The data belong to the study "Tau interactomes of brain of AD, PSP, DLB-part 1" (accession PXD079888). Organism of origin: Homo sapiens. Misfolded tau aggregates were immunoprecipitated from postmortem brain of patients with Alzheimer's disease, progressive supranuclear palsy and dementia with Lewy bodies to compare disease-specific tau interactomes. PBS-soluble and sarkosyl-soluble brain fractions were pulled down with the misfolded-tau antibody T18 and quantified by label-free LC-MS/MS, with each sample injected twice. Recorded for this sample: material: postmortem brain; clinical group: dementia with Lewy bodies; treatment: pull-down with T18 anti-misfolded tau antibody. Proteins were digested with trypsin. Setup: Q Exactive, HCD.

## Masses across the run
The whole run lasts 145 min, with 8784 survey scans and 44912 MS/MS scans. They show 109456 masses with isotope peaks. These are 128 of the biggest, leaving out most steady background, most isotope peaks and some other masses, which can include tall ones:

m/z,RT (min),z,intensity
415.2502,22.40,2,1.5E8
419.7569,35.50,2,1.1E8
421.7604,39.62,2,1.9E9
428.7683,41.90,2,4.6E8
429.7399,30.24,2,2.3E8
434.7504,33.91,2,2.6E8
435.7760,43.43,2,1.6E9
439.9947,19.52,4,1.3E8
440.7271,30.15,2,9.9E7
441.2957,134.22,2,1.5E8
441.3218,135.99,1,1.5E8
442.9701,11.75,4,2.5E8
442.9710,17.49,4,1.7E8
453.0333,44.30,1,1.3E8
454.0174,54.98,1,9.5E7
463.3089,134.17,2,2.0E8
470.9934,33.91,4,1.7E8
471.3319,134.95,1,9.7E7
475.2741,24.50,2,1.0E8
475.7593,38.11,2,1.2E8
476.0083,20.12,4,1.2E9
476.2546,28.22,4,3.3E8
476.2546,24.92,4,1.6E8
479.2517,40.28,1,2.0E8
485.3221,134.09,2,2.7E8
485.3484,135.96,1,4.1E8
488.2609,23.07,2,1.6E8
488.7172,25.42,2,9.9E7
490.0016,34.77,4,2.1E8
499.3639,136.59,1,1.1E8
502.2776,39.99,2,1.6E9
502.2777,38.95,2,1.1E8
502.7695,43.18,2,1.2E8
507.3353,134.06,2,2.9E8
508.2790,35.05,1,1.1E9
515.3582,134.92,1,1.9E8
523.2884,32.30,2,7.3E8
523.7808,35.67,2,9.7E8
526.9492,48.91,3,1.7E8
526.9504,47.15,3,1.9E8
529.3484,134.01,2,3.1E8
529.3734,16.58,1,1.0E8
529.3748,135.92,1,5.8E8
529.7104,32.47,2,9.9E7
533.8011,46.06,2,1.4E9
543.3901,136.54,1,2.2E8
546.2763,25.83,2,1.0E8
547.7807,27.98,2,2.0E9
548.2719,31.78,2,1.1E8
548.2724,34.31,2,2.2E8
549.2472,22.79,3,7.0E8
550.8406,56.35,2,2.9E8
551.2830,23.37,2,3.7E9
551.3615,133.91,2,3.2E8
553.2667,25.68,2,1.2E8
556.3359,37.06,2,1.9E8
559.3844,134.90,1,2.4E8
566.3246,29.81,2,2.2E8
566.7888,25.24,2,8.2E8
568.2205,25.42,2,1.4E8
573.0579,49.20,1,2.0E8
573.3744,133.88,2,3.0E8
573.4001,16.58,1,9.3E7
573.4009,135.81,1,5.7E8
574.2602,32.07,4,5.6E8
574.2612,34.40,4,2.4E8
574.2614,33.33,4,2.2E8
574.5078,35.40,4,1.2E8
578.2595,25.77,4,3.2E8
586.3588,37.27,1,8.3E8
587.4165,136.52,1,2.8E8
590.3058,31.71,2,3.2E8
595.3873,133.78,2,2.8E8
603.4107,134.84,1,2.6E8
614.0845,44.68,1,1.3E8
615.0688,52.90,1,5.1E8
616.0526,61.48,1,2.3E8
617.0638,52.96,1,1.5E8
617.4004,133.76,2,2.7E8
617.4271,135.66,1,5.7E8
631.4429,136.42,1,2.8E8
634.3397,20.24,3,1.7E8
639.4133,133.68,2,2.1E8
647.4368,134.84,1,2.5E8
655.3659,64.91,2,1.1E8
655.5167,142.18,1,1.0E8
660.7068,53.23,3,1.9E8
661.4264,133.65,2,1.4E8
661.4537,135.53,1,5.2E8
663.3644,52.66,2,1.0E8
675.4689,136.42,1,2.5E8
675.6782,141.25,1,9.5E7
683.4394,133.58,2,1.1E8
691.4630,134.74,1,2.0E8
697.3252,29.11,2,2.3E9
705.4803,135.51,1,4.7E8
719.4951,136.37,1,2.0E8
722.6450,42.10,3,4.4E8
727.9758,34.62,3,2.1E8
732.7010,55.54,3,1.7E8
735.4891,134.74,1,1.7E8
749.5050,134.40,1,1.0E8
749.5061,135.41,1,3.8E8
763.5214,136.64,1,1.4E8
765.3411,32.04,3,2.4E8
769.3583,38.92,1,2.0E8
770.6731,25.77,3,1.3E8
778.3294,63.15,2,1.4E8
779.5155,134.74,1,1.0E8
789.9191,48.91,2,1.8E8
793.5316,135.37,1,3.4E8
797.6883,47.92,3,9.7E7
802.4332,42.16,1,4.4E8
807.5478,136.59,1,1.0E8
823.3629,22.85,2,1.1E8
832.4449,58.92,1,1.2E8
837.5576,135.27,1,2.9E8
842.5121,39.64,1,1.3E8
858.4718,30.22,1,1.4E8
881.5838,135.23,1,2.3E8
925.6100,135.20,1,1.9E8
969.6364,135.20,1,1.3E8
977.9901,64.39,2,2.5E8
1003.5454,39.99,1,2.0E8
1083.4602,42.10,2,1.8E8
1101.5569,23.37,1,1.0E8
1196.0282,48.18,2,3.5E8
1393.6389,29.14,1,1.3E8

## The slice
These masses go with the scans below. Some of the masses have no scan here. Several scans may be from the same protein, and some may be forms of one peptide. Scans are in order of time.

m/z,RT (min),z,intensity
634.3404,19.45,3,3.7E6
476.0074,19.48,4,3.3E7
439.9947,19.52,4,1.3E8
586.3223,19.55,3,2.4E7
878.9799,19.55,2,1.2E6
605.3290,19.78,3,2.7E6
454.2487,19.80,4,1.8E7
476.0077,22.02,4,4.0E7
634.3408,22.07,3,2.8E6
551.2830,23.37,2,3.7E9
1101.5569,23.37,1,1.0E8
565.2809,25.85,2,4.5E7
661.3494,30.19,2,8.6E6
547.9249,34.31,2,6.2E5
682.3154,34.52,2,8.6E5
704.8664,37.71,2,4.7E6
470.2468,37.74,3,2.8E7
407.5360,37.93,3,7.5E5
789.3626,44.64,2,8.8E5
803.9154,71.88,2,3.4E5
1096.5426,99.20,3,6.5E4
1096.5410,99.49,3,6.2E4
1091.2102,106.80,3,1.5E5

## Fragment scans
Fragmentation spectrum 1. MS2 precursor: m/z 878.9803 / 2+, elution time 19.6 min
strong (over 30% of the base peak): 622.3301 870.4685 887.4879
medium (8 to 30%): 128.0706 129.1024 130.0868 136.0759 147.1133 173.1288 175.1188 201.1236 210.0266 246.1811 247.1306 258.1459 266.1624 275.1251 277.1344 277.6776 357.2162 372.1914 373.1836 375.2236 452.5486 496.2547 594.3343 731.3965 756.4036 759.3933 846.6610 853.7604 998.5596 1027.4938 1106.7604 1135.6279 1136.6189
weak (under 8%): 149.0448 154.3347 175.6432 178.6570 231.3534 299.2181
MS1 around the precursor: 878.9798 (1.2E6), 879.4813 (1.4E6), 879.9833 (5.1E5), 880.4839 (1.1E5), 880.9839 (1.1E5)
Best match: SLGNIHHKPGGGQVEVK (prob. 0.99)
Fragment annotation:
- y1-18, 129.1024
- y1-17, 130.0868
- y1, 147.1133
- a2, 173.1288
- b2, 201.1236
- y2, 246.1811
- int. HH-28, 247.1306
- b3, 258.1459
- int. HK, 266.1624
- int. HH, 275.1251
- y3-18, 357.2162
- b4, 372.1914
- y3, 375.2236
- int. PGGGQV, 496.2547
- a6, 594.3343
- b6, 622.3301
- a7, 731.3965
- b15^2+, 756.4036
- b7, 759.3933
- y9, 870.4685
- b8, 887.4879
- y10, 998.5596
- y11, 1135.6279

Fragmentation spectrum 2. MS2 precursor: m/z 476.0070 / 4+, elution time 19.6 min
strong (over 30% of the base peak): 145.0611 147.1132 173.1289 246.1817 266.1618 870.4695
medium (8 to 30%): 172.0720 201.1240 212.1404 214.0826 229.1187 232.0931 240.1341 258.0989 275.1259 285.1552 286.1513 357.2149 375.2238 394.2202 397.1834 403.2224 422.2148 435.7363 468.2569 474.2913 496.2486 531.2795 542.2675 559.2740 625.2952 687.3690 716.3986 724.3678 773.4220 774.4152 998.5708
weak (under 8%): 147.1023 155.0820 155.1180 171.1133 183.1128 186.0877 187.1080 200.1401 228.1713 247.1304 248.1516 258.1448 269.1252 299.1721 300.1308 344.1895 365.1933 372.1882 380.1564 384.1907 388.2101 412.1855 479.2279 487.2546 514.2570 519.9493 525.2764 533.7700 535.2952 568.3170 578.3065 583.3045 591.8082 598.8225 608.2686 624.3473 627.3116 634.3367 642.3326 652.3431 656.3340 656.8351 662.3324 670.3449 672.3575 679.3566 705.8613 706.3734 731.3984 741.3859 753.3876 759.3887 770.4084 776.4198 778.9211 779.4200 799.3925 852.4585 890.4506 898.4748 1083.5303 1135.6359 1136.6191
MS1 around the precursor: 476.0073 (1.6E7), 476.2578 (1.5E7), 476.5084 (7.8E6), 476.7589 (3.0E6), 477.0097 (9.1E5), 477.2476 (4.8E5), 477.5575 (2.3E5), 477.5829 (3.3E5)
Best match: GNIHHKPGGGQVEVKSEK (prob. 0.99)
Fragment annotation:
- y1, 147.1132
- b2, 172.0720
- y2-18, 258.1448
- b3, 285.1552
- b6^2+, 344.1895
- a4, 394.2202
- b4, 422.2148
- a5, 531.2795
- b11-17^2+, 533.7700
- b11^2+, 542.2675
- b5, 559.2740
- b12-17^2+, 583.3045
- b12^2+, 591.8082
- y12-18^2+, 598.8225
- precursor^3+, 634.3367
- b13^2+, 656.3340
- b13^2+ M+1, 656.8351
- b6-17, 670.3449
- b6, 687.3690
- b14^2+, 705.8613
- y14-18^2+, 731.3984
- a9, 870.4695
- b9, 898.4748
- b11, 1083.5303

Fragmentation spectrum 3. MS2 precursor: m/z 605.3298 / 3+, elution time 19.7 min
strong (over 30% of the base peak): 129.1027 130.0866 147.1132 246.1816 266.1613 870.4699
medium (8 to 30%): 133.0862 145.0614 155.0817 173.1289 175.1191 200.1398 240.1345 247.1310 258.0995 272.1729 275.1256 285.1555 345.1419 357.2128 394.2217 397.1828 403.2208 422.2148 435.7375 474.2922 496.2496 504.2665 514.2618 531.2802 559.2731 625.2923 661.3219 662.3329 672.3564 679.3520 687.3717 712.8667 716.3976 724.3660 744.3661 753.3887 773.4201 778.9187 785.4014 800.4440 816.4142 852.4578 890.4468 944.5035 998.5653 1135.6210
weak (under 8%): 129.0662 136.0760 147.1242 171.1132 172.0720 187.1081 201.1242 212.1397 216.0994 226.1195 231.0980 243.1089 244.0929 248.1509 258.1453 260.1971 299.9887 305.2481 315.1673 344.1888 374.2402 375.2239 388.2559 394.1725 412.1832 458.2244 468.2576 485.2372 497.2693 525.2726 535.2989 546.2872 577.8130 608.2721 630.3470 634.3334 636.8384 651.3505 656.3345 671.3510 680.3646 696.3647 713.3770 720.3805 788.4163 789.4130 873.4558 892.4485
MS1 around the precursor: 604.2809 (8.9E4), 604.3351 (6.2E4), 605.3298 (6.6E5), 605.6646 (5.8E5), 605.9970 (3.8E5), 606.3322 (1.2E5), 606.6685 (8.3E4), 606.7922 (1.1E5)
Relative to scan 1, this peptide measures about 57.02 Da heavier. Recurring here: that scan's y1, y2, y3, y9, y10 and y11. Shifted by that mass: that scan's b2 to 258.1453 (b3 here), b3 to 315.1673 (b4 here), b6 to 679.3520 (b7 here), b7 to 816.4142 (b8 here), b8 to 944.5035 (b9 here).
Best match: GSLGNIHHKPGGGQVEVK (prob. 0.99)
Fragment annotation:
- y1-18, 129.1027
- y1-17, 130.0866
- b2, 145.0614
- y1, 147.1132
- int. PG, 155.0817
- int. LG, 171.1132
- int. GN, 172.0720
- int. SL-28, 173.1289
- int. SL, 201.1242
- b3-18, 240.1345
- int. GGQ, 243.1089
- y2, 246.1816
- int. HH-28, 247.1310
- b3, 258.1453
- int. HK, 266.1613
- int. HH, 275.1256
- int. LGN, 285.1555
- b4, 315.1673
- y3-18, 357.2128
- y3, 375.2239
- int. PGGGQ, 397.1828
- int. HHK, 403.2208
- b5-17, 412.1832
- int. GNIH, 422.2148
- y9^2+, 435.7375
- y4, 474.2922
- int. PGGGQV, 496.2496
- b6-17, 525.2726
- y12^2+, 636.8384
- b7-17, 662.3329
- b7, 679.3520
- y7, 716.3976
- b15^2+, 720.3805
- y8, 773.4201
- y15^2+, 778.9187
- a8, 788.4163
- b8, 816.4142
- y9-18, 852.4578
- y9, 870.4699
- b9, 944.5035
- y10, 998.5653
- y11, 1135.6210

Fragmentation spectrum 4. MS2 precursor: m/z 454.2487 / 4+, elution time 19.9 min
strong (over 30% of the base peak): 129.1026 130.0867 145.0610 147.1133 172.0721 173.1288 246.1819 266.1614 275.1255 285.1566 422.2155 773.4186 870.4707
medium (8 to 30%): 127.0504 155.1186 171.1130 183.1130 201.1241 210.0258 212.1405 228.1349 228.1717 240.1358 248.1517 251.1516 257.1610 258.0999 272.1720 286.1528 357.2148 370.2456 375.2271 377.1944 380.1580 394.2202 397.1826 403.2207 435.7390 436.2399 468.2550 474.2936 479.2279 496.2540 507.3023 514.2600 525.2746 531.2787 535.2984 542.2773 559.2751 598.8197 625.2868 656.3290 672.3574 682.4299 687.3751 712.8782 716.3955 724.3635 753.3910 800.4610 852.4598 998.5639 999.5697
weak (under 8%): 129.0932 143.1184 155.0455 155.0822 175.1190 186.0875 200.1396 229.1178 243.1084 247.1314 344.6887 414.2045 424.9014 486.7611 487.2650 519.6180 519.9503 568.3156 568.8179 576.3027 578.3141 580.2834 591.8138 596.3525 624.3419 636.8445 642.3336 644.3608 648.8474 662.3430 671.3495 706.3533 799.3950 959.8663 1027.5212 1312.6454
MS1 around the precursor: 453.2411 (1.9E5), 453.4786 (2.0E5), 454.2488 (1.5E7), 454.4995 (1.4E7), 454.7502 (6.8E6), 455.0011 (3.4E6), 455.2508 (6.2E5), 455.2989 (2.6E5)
Same neutral mass as scan 3, at another charge and at about the same time. Recurring here: that scan's y3, y4, y7, y8, y9, y9^2+, y10 and y12^2+.
Best match: GSLGNIHHKPGGGQVEVK (prob. 0.99)
Fragment annotation:
- b2-18, 127.0504
- y1-18, 129.1026
- y1-17, 130.0867
- b2, 145.0610
- y1, 147.1133
- int. GGG, 172.0721
- y2-18, 228.1717
- b3-18, 240.1358
- int. GGQ, 243.1084
- y2, 246.1819
- int. LGN, 285.1566
- y3-18, 357.2148
- y3, 375.2271
- int. PGGGQ, 397.1826
- int. HHK, 403.2207
- int. GNIH, 422.2155
- y12^3+, 424.9014
- y9^2+, 435.7390
- y4, 474.2936
- int. PGGGQV, 496.2540
- y15^3+, 519.6180
- y15^3+ M+1, 519.9503
- y11^2+, 568.3156
- y11^2+ M+1, 568.8179
- y12^2+, 636.8445
- y7, 716.3955
- y8, 773.4186
- y9-18, 852.4598
- y9, 870.4707
- y10, 998.5639
- y10 M+1, 999.5697

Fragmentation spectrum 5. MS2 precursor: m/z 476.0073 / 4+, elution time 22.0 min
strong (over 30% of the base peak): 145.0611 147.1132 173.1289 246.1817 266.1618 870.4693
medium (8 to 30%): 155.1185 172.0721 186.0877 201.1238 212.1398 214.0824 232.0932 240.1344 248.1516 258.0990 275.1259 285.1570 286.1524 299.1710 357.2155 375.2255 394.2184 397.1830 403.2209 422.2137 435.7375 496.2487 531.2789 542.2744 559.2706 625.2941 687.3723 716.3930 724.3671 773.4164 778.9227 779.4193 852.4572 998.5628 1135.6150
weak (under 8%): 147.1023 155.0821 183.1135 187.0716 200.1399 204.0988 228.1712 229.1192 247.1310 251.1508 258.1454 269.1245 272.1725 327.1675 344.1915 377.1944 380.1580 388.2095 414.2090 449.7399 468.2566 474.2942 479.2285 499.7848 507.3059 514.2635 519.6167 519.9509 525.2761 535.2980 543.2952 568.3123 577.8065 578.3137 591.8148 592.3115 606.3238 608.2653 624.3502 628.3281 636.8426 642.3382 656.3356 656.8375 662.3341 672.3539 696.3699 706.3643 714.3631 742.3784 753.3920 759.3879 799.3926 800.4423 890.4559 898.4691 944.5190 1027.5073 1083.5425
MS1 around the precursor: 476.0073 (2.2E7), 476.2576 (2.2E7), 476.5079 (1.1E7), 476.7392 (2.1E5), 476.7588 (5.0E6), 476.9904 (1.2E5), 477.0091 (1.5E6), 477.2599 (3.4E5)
Same precursor as scan 2, but 2 min later. Shared peaks include scan 2's b6, b6^2+, b9, b11, b11^2+, b12^2+, b13^2+ and y1.
Best match: GNIHHKPGGGQVEVKSEK (prob. 0.99)
Fragment annotation:
- y1, 147.1132
- b2, 172.0721
- y2-18, 258.1454
- b3, 285.1570
- b6^2+, 344.1915
- a4, 394.2184
- b4, 422.2137
- b9^2+, 449.7399
- a5, 531.2789
- b11^2+, 542.2744
- b5, 559.2706
- b12^2+, 591.8148
- b12^2+ M+1, 592.3115
- b13^2+, 656.3356
- b13^2+ M+1, 656.8375
- b6, 687.3723
- y7-18, 800.4423
- a9, 870.4693
- b9, 898.4691
- b11, 1083.5425

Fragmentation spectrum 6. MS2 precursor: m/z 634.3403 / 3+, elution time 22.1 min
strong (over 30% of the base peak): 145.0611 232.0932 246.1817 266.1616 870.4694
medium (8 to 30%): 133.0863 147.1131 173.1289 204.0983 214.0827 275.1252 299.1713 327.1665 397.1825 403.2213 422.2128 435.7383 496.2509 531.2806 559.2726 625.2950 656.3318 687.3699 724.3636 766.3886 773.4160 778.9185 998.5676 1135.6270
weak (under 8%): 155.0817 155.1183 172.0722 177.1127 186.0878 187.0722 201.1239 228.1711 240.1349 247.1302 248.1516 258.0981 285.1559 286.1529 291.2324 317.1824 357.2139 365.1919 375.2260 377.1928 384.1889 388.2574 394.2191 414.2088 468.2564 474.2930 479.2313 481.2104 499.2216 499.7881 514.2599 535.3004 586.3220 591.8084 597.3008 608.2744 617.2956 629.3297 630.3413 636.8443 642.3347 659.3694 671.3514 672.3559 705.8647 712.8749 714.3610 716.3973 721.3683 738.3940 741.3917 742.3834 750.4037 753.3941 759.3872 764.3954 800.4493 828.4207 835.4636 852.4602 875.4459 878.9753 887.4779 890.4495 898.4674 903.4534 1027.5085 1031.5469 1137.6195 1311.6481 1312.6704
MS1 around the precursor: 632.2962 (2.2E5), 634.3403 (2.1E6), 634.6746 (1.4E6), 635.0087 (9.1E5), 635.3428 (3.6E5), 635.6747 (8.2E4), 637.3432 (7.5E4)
The same neutral mass as scan 2, at another charge, but 2 min later. The peaks in common include that scan's b4, b5, b6, b9, b12^2+, b13^2+, b14^2+ and y1.
Best match: GNIHHKPGGGQVEVKSEK (prob. 0.80) or another sequence or form (prob. 0.20)
Fragment annotation:
- y1, 147.1131
- b2, 172.0722
- b3, 285.1559
- a4, 394.2191
- b4, 422.2128
- a5, 531.2806
- b5, 559.2726
- b12^2+, 591.8084
- b13^2+, 656.3318
- a6, 659.3694
- b6, 687.3699
- b14^2+, 705.8647
- y7-18, 800.4493
- a9, 870.4694
- b9, 898.4674
- b13, 1311.6481

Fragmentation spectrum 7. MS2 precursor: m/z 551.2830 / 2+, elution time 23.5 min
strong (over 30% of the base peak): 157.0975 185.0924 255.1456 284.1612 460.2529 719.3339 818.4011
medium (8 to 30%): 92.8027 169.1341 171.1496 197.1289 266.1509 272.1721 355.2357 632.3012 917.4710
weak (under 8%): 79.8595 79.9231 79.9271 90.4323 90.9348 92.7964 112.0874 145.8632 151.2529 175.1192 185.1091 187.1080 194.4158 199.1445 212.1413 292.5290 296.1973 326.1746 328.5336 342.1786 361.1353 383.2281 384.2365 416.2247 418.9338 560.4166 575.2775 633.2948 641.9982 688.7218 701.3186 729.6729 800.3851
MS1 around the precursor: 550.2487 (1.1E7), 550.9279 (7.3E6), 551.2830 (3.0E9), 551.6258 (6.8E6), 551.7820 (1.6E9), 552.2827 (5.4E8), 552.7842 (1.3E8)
Best match: SPVVSGDTSPR (prob. 0.99)
Fragment annotation:
- Imm-R-17, 112.0874
- a2, 157.0975
- int. PV-28, 169.1341
- int. VV-28, 171.1496
- y1, 175.1192
- b2, 185.0924
- int. VS, 187.1080
- int. PV, 197.1289
- int. VV, 199.1445
- y2-17, 255.1456
- b3-18, 266.1509
- y2, 272.1721
- b3, 284.1612
- int. PVV, 296.1973
- y3-17, 342.1786
- a4, 355.2357
- int. SGDT, 361.1353
- b4, 383.2281
- y4, 460.2529
- y5, 575.2775
- y6, 632.3012
- y7-18, 701.3186
- y7, 719.3339
- y8-18, 800.3851
- y8, 818.4011
- y9, 917.4710

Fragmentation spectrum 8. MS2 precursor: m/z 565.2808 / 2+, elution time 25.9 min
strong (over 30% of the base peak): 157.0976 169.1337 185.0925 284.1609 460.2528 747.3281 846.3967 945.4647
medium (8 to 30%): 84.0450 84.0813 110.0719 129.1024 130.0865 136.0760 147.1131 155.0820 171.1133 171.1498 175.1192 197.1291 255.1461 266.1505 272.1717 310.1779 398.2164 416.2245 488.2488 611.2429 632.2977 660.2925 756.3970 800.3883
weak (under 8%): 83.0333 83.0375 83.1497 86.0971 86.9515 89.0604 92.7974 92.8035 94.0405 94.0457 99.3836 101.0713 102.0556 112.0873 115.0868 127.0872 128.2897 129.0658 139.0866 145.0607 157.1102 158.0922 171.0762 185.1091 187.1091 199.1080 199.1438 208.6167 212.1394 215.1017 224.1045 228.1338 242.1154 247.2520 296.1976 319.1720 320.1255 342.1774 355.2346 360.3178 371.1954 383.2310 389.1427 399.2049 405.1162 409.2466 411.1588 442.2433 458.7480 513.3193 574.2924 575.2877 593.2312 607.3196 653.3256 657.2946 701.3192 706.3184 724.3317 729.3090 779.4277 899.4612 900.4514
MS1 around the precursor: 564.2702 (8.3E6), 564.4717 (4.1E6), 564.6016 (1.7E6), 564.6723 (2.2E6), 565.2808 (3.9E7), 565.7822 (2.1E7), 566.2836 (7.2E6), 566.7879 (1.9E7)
Relative to scan 7, the neutral mass is about 28.00 Da heavier. The peaks in common include scan 7's b2, b3, b4, y1, y2, y4 and y6. Shifted by that mass: scan 7's y7 to 747.3281, y8 to 846.3967, y9 to 945.4647.
Best match: SPVVS[+27.9949]GDTSPR (prob. 0.70) or SPVVSGDT[+27.9949]SPR (prob. 0.15) or another sequence or form (prob. 0.15)
The site of the modification is ambiguous.
Fragment annotation (best match):
- Imm-R-17, 112.0873
- a2, 157.0976
- y1-18, 157.1102
- y1-17, 158.0922
- int. PV-28, 169.1337
- int. VV-28, 171.1498
- y1, 175.1192
- b2, 185.0925
- int. VS[+27.9949]-28, 187.1091
- int. PV, 197.1291
- int. VV, 199.1438
- int. VS[+27.9949], 215.1017
- y2-17, 255.1461
- b3-18, 266.1505
- y2, 272.1717
- b3, 284.1609
- int. PVV, 296.1976
- y3-17, 342.1774
- a4, 355.2346
- int. VVS[+27.9949]G, 371.1954
- b4, 383.2310
- y4-18, 442.2433
- y4, 460.2528
- y6, 632.2977
- y7, 747.3281
- y8, 846.3967
- y9, 945.4647

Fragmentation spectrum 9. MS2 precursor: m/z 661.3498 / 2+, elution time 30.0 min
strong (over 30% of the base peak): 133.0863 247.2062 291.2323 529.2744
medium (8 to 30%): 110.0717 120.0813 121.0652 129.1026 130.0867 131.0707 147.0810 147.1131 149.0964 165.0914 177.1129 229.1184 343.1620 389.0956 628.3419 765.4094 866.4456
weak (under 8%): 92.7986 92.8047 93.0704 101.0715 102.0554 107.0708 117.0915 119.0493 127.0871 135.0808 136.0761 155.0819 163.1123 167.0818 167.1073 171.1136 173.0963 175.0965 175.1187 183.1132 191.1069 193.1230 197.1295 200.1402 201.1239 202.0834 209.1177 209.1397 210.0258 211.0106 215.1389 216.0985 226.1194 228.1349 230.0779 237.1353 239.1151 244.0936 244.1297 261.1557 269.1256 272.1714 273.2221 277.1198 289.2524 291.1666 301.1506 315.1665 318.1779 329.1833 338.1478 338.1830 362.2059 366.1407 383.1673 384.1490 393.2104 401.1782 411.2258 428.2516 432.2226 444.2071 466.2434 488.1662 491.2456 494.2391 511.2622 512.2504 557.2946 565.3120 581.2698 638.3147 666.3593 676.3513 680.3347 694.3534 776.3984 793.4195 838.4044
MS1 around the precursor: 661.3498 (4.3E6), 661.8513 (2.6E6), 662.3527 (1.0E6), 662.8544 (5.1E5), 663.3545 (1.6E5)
Best match: LDNITHVPGGGNK (prob. 0.99)
Fragment annotation:
- Imm-H, 110.0717
- y1-18, 129.1026
- y1-17, 130.0867
- y1, 147.1131
- a2, 201.1239
- b2, 229.1184
- y2-17, 244.1297
- y2, 261.1557
- int. PGGG, 269.1256
- y3-17, 301.1506
- a3, 315.1665
- y3, 318.1779
- int. NIT, 329.1833
- int. THV, 338.1830
- b3, 343.1620
- int. PGGGN, 383.1673
- y5, 432.2226
- int. DNIT, 444.2071
- int. NITH, 466.2434
- y6-17, 512.2504
- y6, 529.2744
- b5, 557.2946
- y7, 628.3419
- a6, 666.3593
- b6, 694.3534
- y8, 765.4094
- b7-17, 776.3984
- b7, 793.4195
- y9, 866.4456

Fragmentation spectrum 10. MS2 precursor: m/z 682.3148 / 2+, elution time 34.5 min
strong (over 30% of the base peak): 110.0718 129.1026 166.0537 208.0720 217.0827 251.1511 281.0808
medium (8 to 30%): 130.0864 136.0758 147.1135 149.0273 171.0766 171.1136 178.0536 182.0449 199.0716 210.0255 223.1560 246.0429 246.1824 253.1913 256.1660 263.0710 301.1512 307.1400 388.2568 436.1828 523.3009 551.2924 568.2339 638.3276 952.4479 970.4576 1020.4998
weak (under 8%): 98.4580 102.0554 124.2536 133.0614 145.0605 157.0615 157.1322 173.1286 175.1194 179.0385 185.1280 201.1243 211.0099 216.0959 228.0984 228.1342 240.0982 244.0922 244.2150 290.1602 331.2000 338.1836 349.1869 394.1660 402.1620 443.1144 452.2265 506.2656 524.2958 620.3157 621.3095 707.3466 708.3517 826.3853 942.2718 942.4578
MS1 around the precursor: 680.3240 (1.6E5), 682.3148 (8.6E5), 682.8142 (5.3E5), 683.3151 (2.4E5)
Best match: HLSNVSSTGSIDM[+15.9949] (prob. 0.99)
Fragment annotation:
- y1-64, 102.0554
- Imm-H, 110.0718
- int. GS, 145.0605
- y1, 166.0537
- int. LS-28, 173.1286
- int. LS, 201.1243
- y2-64, 217.0827
- a2, 223.1560
- b2, 251.1511
- y2-18, 263.0710
- y2, 281.0808
- int. SNV, 301.1512
- b3, 338.1836
- y3, 394.1660
- b4, 452.2265
- a5, 523.3009
- b5, 551.2924
- b6-18, 620.3157
- b6, 638.3276
- b7-18, 707.3466
- b10-18, 952.4479
- b10, 970.4576

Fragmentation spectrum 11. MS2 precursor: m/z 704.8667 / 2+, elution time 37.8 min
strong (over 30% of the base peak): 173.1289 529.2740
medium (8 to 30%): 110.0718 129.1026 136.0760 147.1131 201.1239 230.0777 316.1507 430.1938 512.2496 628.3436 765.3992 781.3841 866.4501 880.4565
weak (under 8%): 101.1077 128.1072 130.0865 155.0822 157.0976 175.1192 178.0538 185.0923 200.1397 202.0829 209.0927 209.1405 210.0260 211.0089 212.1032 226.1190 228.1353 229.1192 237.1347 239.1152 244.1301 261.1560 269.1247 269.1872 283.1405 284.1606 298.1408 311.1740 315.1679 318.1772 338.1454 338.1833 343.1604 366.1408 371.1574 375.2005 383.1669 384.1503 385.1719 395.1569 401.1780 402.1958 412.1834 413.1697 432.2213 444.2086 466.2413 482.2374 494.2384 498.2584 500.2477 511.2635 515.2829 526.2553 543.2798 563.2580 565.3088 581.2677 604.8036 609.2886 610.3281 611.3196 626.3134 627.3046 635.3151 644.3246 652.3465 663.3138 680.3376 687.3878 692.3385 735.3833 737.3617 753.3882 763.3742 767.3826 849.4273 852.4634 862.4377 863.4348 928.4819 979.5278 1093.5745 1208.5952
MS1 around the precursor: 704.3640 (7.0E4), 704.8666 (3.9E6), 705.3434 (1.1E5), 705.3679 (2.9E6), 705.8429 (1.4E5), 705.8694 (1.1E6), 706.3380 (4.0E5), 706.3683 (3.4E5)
Compared with scan 9, this peptide measures about 87.03 Da heavier. Shared peaks include that scan's y1, y2, y3, y5, y6, y7, y8 and y9. Shifted by that mass: that scan's b2 to 316.1507 (b3 here), b3 to 430.1938 (b4 here), b5 to 644.3246 (b6 here), b6 to 781.3841 (b7 here), b7 to 880.4565 (b8 here).
Best match: SLDNITHVPGGGNK (prob. 0.99)
Fragment annotation:
- Imm-K, 101.1077
- Imm-H, 110.0718
- y1-18, 129.1026
- y1-17, 130.0865
- y1, 147.1131
- int. PG, 155.0822
- a2, 173.1289
- int. NI-28, 200.1397
- b2, 201.1239
- int. DN-28, 202.0829
- int. HV-28, 209.1405
- int. PGG, 212.1032
- int. NI, 228.1353
- int. LD, 229.1192
- int. DN, 230.0777
- int. HV, 237.1347
- int. TH, 239.1152
- y2-17, 244.1301
- y2, 261.1560
- int. PGGG, 269.1247
- b3-18, 298.1408
- int. VPGG, 311.1740
- b3, 316.1507
- y3, 318.1772
- int. THV, 338.1833
- int. LDN, 343.1604
- y4, 375.2005
- int. PGGGN, 383.1669
- a4, 402.1958
- b4-18, 412.1834
- b4-17, 413.1697
- b4, 430.1938
- y5, 432.2213
- int. DNIT, 444.2086
- int. NITH, 466.2413
- y6-17, 512.2496
- a5, 515.2829
- b5-17, 526.2553
- y6, 529.2740
- b5, 543.2798
- y12^2+, 604.8036
- y7-17, 611.3196
- b6-18, 626.3134
- b6-17, 627.3046
- y7, 628.3436
- b6, 644.3246
- y13-18^2+, 652.3465
- a7, 753.3882
- b7-18, 763.3742
- y8, 765.3992
- b7, 781.3841
- y9-17, 849.4273
- a8, 852.4634
- b8-18, 862.4377
- b8-17, 863.4348
- y9, 866.4501
- b8, 880.4565
- y10, 979.5278
- y11, 1093.5745
- y12, 1208.5952

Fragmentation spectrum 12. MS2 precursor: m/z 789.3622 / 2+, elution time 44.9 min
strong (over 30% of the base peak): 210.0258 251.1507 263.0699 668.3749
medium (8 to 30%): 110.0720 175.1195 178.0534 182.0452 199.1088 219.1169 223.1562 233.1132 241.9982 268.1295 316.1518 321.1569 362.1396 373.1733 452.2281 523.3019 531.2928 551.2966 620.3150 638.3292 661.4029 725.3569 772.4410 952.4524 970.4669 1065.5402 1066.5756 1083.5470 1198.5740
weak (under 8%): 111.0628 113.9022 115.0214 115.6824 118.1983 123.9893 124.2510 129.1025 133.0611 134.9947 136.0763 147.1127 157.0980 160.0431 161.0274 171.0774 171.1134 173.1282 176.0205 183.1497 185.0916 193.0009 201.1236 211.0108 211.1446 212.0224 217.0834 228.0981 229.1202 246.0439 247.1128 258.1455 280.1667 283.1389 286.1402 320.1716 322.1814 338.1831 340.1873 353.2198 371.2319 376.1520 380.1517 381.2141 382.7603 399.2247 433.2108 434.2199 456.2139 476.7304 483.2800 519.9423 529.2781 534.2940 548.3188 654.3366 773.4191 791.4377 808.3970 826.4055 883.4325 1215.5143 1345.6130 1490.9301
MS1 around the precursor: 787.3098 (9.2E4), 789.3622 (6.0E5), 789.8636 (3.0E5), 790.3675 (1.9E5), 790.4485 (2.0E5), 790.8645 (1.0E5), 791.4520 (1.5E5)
Compared with scan 10, this peptide measures about 214.09 Da heavier. Shared peaks include scan 10's b2, b3, b4, b5, b6 and b10. Shifted by that mass: scan 10's y1 to 380.1517 (y3 here).
Best match: HLSNVSSTGSIDM[+15.9949]VD (prob. 0.99)
Fragment annotation:
- Imm-H, 110.0720
- a2, 223.1562
- y2, 233.1132
- b2, 251.1507
- int. GSI, 258.1455
- y3-64, 316.1518
- b3-18, 320.1716
- b3, 338.1831
- y3-18, 362.1396
- int. GSID, 373.1733
- y3, 380.1517
- b9-18^2+, 433.2108
- b4-18, 434.2199
- b4, 452.2281
- b10-18^2+, 476.7304
- a5, 523.3019
- b5, 551.2966
- b6-18, 620.3150
- b6, 638.3292
- b7, 725.3569
- b8-18, 808.3970
- b8, 826.4055
- b9, 883.4325
- b10-18, 952.4524
- b10, 970.4669
- b11-18, 1065.5402
- b11, 1083.5470
- b12, 1198.5740
- b13, 1345.6130

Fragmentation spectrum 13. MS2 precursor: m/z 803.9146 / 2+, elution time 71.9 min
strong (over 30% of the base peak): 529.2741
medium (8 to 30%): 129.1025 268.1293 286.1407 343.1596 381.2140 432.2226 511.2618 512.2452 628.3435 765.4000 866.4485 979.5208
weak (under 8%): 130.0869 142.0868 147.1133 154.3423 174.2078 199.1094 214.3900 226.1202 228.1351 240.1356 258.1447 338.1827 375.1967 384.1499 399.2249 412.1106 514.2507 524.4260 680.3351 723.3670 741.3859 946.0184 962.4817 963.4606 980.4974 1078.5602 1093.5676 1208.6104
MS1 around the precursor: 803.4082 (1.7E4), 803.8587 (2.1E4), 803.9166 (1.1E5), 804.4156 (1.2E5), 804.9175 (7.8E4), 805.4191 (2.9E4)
Against scan 11, the neutral mass is about 198.10 Da heavier. The peaks in common include scan 11's y5, y6, y7, y8, y9, y10, y11 and y12. Shifted by that mass: scan 11's b2 to 399.2249 (b4 here), b3 to 514.2507 (b5 here), b5 to 741.3859 (b7 here), b8 to 1078.5602 (b10 here).
Best match: [+27.9949]-IGSLDNITHVPGGGNK (prob. 0.80) or another sequence or form (prob. 0.20)
Fragment annotation:
- y1-18, 129.1025
- y1-17, 130.0869
- b1, 142.0868
- y1, 147.1133
- b2, 199.1094
- int. NI, 228.1351
- a3, 258.1447
- b3-18, 268.1293
- b3, 286.1407
- int. THV, 338.1827
- int. LDN, 343.1596
- y4, 375.1967
- b4-18, 381.2140
- b4, 399.2249
- y5, 432.2226
- y6-17, 512.2452
- b5, 514.2507
- y6, 529.2741
- y7, 628.3435
- b7-18, 723.3670
- b7, 741.3859
- y8, 765.4000
- y9, 866.4485
- y10, 979.5208
- b10, 1078.5602
- y11, 1093.5676
- y12, 1208.6104

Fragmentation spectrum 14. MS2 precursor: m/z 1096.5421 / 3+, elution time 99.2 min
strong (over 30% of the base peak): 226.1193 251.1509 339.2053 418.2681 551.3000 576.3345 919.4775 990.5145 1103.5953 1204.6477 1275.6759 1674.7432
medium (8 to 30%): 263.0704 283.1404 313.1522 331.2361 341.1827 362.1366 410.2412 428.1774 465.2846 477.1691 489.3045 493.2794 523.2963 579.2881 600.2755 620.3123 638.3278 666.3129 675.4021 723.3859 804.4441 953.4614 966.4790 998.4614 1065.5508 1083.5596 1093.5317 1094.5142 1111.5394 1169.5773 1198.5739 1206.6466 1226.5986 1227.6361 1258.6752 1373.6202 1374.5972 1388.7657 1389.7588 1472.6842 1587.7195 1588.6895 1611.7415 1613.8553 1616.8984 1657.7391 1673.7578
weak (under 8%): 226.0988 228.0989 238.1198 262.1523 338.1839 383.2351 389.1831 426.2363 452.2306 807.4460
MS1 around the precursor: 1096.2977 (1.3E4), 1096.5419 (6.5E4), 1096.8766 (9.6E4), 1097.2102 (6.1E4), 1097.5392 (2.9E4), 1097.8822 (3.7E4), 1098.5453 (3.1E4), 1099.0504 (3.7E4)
Best match: HLSNVSST[+27.9949]GSIDM[+15.9949]VDSPQLATLADEVSASLAK (prob. 0.35) or HLSNVSS[+27.9949]TGSIDM[+15.9949]VDSPQLATLADEVSASLAK (prob. 0.25) or HLSNVSSTGS[+27.9949]IDM[+15.9949]VDSPQLATLADEVSASLAK (prob. 0.25) or another sequence or form (prob. 0.15)
The site of the modification is ambiguous.
Fragment annotation (best match):
- int. PQ, 226.1193
- b2, 251.1509
- int. DM[+15.9949], 263.0704
- int. SPQ, 313.1522
- y3, 331.2361
- b3, 338.1839
- int. PQL, 339.2053
- int. DM[+15.9949]V, 362.1366
- int. PQLA, 410.2412
- y4, 418.2681
- int. SPQL, 426.2363
- int. DSPQ, 428.1774
- b4, 452.2306
- int. DM[+15.9949]VD, 477.1691
- y5, 489.3045
- b5, 551.3000
- y6, 576.3345
- b6-18, 620.3123
- b6, 638.3278
- y7, 675.4021
- y8, 804.4441
- y16^2+, 807.4460
- y9, 919.4775
- y10, 990.5145
- b10, 998.4614
- b11-18, 1093.5317
- b11-17, 1094.5142
- y11, 1103.5953
- b11, 1111.5394
- y12, 1204.6477
- y13-17, 1258.6752
- y13, 1275.6759
- b13, 1373.6202
- y14, 1388.7657
- y14 M+1, 1389.7588
- b14, 1472.6842
- b15, 1587.7195
- y16, 1613.8553
- b16, 1674.7432

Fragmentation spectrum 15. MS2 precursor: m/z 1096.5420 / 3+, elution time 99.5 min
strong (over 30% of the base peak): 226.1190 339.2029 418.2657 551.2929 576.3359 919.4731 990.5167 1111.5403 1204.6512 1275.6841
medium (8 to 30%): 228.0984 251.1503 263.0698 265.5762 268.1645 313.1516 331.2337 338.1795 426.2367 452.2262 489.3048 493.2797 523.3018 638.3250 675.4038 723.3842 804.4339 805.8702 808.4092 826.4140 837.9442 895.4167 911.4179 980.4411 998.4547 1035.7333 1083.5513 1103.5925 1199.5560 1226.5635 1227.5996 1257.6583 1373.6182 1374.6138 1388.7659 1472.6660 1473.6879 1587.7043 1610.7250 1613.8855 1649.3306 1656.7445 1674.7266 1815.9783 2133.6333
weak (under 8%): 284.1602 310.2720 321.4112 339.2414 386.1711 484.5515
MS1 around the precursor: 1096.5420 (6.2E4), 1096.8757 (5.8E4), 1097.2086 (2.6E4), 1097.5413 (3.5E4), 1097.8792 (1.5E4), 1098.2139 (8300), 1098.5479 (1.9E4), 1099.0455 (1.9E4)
Best match: HLSNVSSTGS[+27.9949]IDM[+15.9949]VDSPQLATLADEVSASLAK (prob. 0.35) or HLSNVSST[+27.9949]GSIDM[+15.9949]VDSPQLATLADEVSASLAK (prob. 0.30) or HLSNVSS[+27.9949]TGSIDM[+15.9949]VDSPQLATLADEVSASLAK (prob. 0.20) or another sequence or form (prob. 0.15)
The site of the modification is ambiguous.
Fragment annotation (best match):
- int. PQ, 226.1190
- b2, 251.1503
- int. DM[+15.9949], 263.0698
- int. SPQ, 313.1516
- y3, 331.2337
- b3, 338.1795
- int. PQL, 339.2029
- y4, 418.2657
- int. SPQL, 426.2367
- b4, 452.2262
- y5, 489.3048
- a5, 523.3018
- b5, 551.2929
- y6, 576.3359
- b6, 638.3250
- y7, 675.4038
- b8, 826.4140
- y9, 919.4731
- b10-18, 980.4411
- y10, 990.5167
- b10, 998.4547
- y11, 1103.5925
- b11, 1111.5403
- y12, 1204.6512
- b12, 1226.5635
- y13-18, 1257.6583
- y13, 1275.6841
- y14, 1388.7659
- b14, 1472.6660
- b15, 1587.7043
- b16-64, 1610.7250
- y16, 1613.8855
- b16, 1674.7266

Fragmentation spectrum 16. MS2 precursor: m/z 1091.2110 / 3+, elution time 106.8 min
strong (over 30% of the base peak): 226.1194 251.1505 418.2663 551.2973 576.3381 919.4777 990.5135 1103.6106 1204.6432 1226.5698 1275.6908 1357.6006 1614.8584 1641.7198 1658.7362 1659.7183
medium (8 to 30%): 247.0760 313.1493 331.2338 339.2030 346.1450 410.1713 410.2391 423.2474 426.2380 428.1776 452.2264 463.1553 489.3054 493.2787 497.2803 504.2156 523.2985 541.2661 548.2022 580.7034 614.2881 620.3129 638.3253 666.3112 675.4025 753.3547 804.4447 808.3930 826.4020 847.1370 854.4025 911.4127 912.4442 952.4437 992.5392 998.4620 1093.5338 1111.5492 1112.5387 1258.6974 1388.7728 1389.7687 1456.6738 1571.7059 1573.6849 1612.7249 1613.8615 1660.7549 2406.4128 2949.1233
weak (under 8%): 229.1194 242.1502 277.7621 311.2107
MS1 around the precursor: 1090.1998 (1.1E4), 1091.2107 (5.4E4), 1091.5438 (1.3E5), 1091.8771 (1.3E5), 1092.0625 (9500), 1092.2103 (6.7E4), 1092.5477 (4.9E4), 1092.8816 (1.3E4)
Against scan 12, this peptide measures about 1693.90 Da heavier. The peaks in common include that scan's b2, b4, b5 and b6.
Best match: HLSNVSS[+27.9949]TGSIDMVDSPQLATLADEVSASLAK (prob. 0.65) or HLSNVS[+27.9949]STGSIDMVDSPQLATLADEVSASLAK (prob. 0.10) or HLSNVSST[+27.9949]GSIDMVDSPQLATLADEVSASLAK (prob. 0.10) or another sequence or form (prob. 0.15)
The site of the modification is ambiguous.
Fragment annotation (best match):
- int. PQ, 226.1194
- int. ID, 229.1194
- int. QL, 242.1502
- int. DM, 247.0760
- b2, 251.1505
- int. SPQ, 313.1493
- y3, 331.2338
- int. PQL, 339.2030
- int. DMV, 346.1450
- int. PQLA, 410.2391
- y4, 418.2663
- int. SPQL, 426.2380
- int. DSPQ, 428.1776
- b4, 452.2264
- y5, 489.3054
- a5, 523.2985
- b5, 551.2973
- y6, 576.3381
- b6-18, 620.3129
- b6, 638.3253
- y7, 675.4025
- b7, 753.3547
- y8, 804.4447
- a8, 826.4020
- b8, 854.4025
- b9, 911.4127
- y9, 919.4777
- y10, 990.5135
- b10, 998.4620
- b11-18, 1093.5338
- y11, 1103.6106
- b11, 1111.5492
- y12, 1204.6432
- b12, 1226.5698
- y13, 1275.6908
- b13, 1357.6006
- y14, 1388.7728
- y14 M+1, 1389.7687
- b14, 1456.6738
- b15, 1571.7059
- y16, 1613.8615
- y16 M+1, 1614.8584
- b16-17, 1641.7198
- b16, 1658.7362

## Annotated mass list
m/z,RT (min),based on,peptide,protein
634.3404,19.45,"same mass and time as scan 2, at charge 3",GNIHHKPGGGQVEVKSEK,MAPT
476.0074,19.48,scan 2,GNIHHKPGGGQVEVKSEK,MAPT
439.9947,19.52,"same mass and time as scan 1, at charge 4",SLGNIHHKPGGGQVEVK,MAPT
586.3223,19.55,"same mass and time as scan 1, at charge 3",SLGNIHHKPGGGQVEVK,MAPT
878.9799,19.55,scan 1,SLGNIHHKPGGGQVEVK,MAPT
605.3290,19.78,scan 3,GSLGNIHHKPGGGQVEVK,MAPT
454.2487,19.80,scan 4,GSLGNIHHKPGGGQVEVK,MAPT
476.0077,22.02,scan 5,GNIHHKPGGGQVEVKSEK,MAPT
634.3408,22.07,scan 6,GNIHHKPGGGQVEVKSEK (uncertain),"MAPT, if the peptide is right"
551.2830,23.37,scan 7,SPVVSGDTSPR,MAPT
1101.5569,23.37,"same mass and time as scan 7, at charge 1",SPVVSGDTSPR,MAPT
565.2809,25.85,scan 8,SPVVS[+27.9949]GDTSPR (uncertain),"MAPT, if the peptide is right"
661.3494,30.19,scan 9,LDNITHVPGGGNK,MAPT
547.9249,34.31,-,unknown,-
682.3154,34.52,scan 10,HLSNVSSTGSIDM[+15.9949],MAPT
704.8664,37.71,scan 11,SLDNITHVPGGGNK,MAPT
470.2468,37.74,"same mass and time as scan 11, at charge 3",SLDNITHVPGGGNK,MAPT
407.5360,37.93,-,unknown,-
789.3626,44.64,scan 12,HLSNVSSTGSIDM[+15.9949]VD,MAPT
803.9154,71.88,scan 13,[+27.9949]-IGSLDNITHVPGGGNK (uncertain),"MAPT, if the peptide is right"
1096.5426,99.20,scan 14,HLSNVSST[+27.9949]GSIDM[+15.9949]VDSPQLATLADEVSASLAK (site uncertain),MAPT
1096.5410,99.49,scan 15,HLSNVSSTGS[+27.9949]IDM[+15.9949]VDSPQLATLADEVSASLAK (site uncertain),MAPT
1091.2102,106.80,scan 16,HLSNVSS[+27.9949]TGSIDMVDSPQLATLADEVSASLAK (site uncertain),MAPT

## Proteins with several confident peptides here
- Scans 1, 2, 3, 4, 5, 7, 9, 10, 11, 12, 14, 15 and 16: 9 peptides of Microtubule-associated protein tau (MAPT, P10636). These scans cover residues 640-660, 673-686 and 713-755 of its 758 residues. Scans 6, 8 and 13 may belong here too.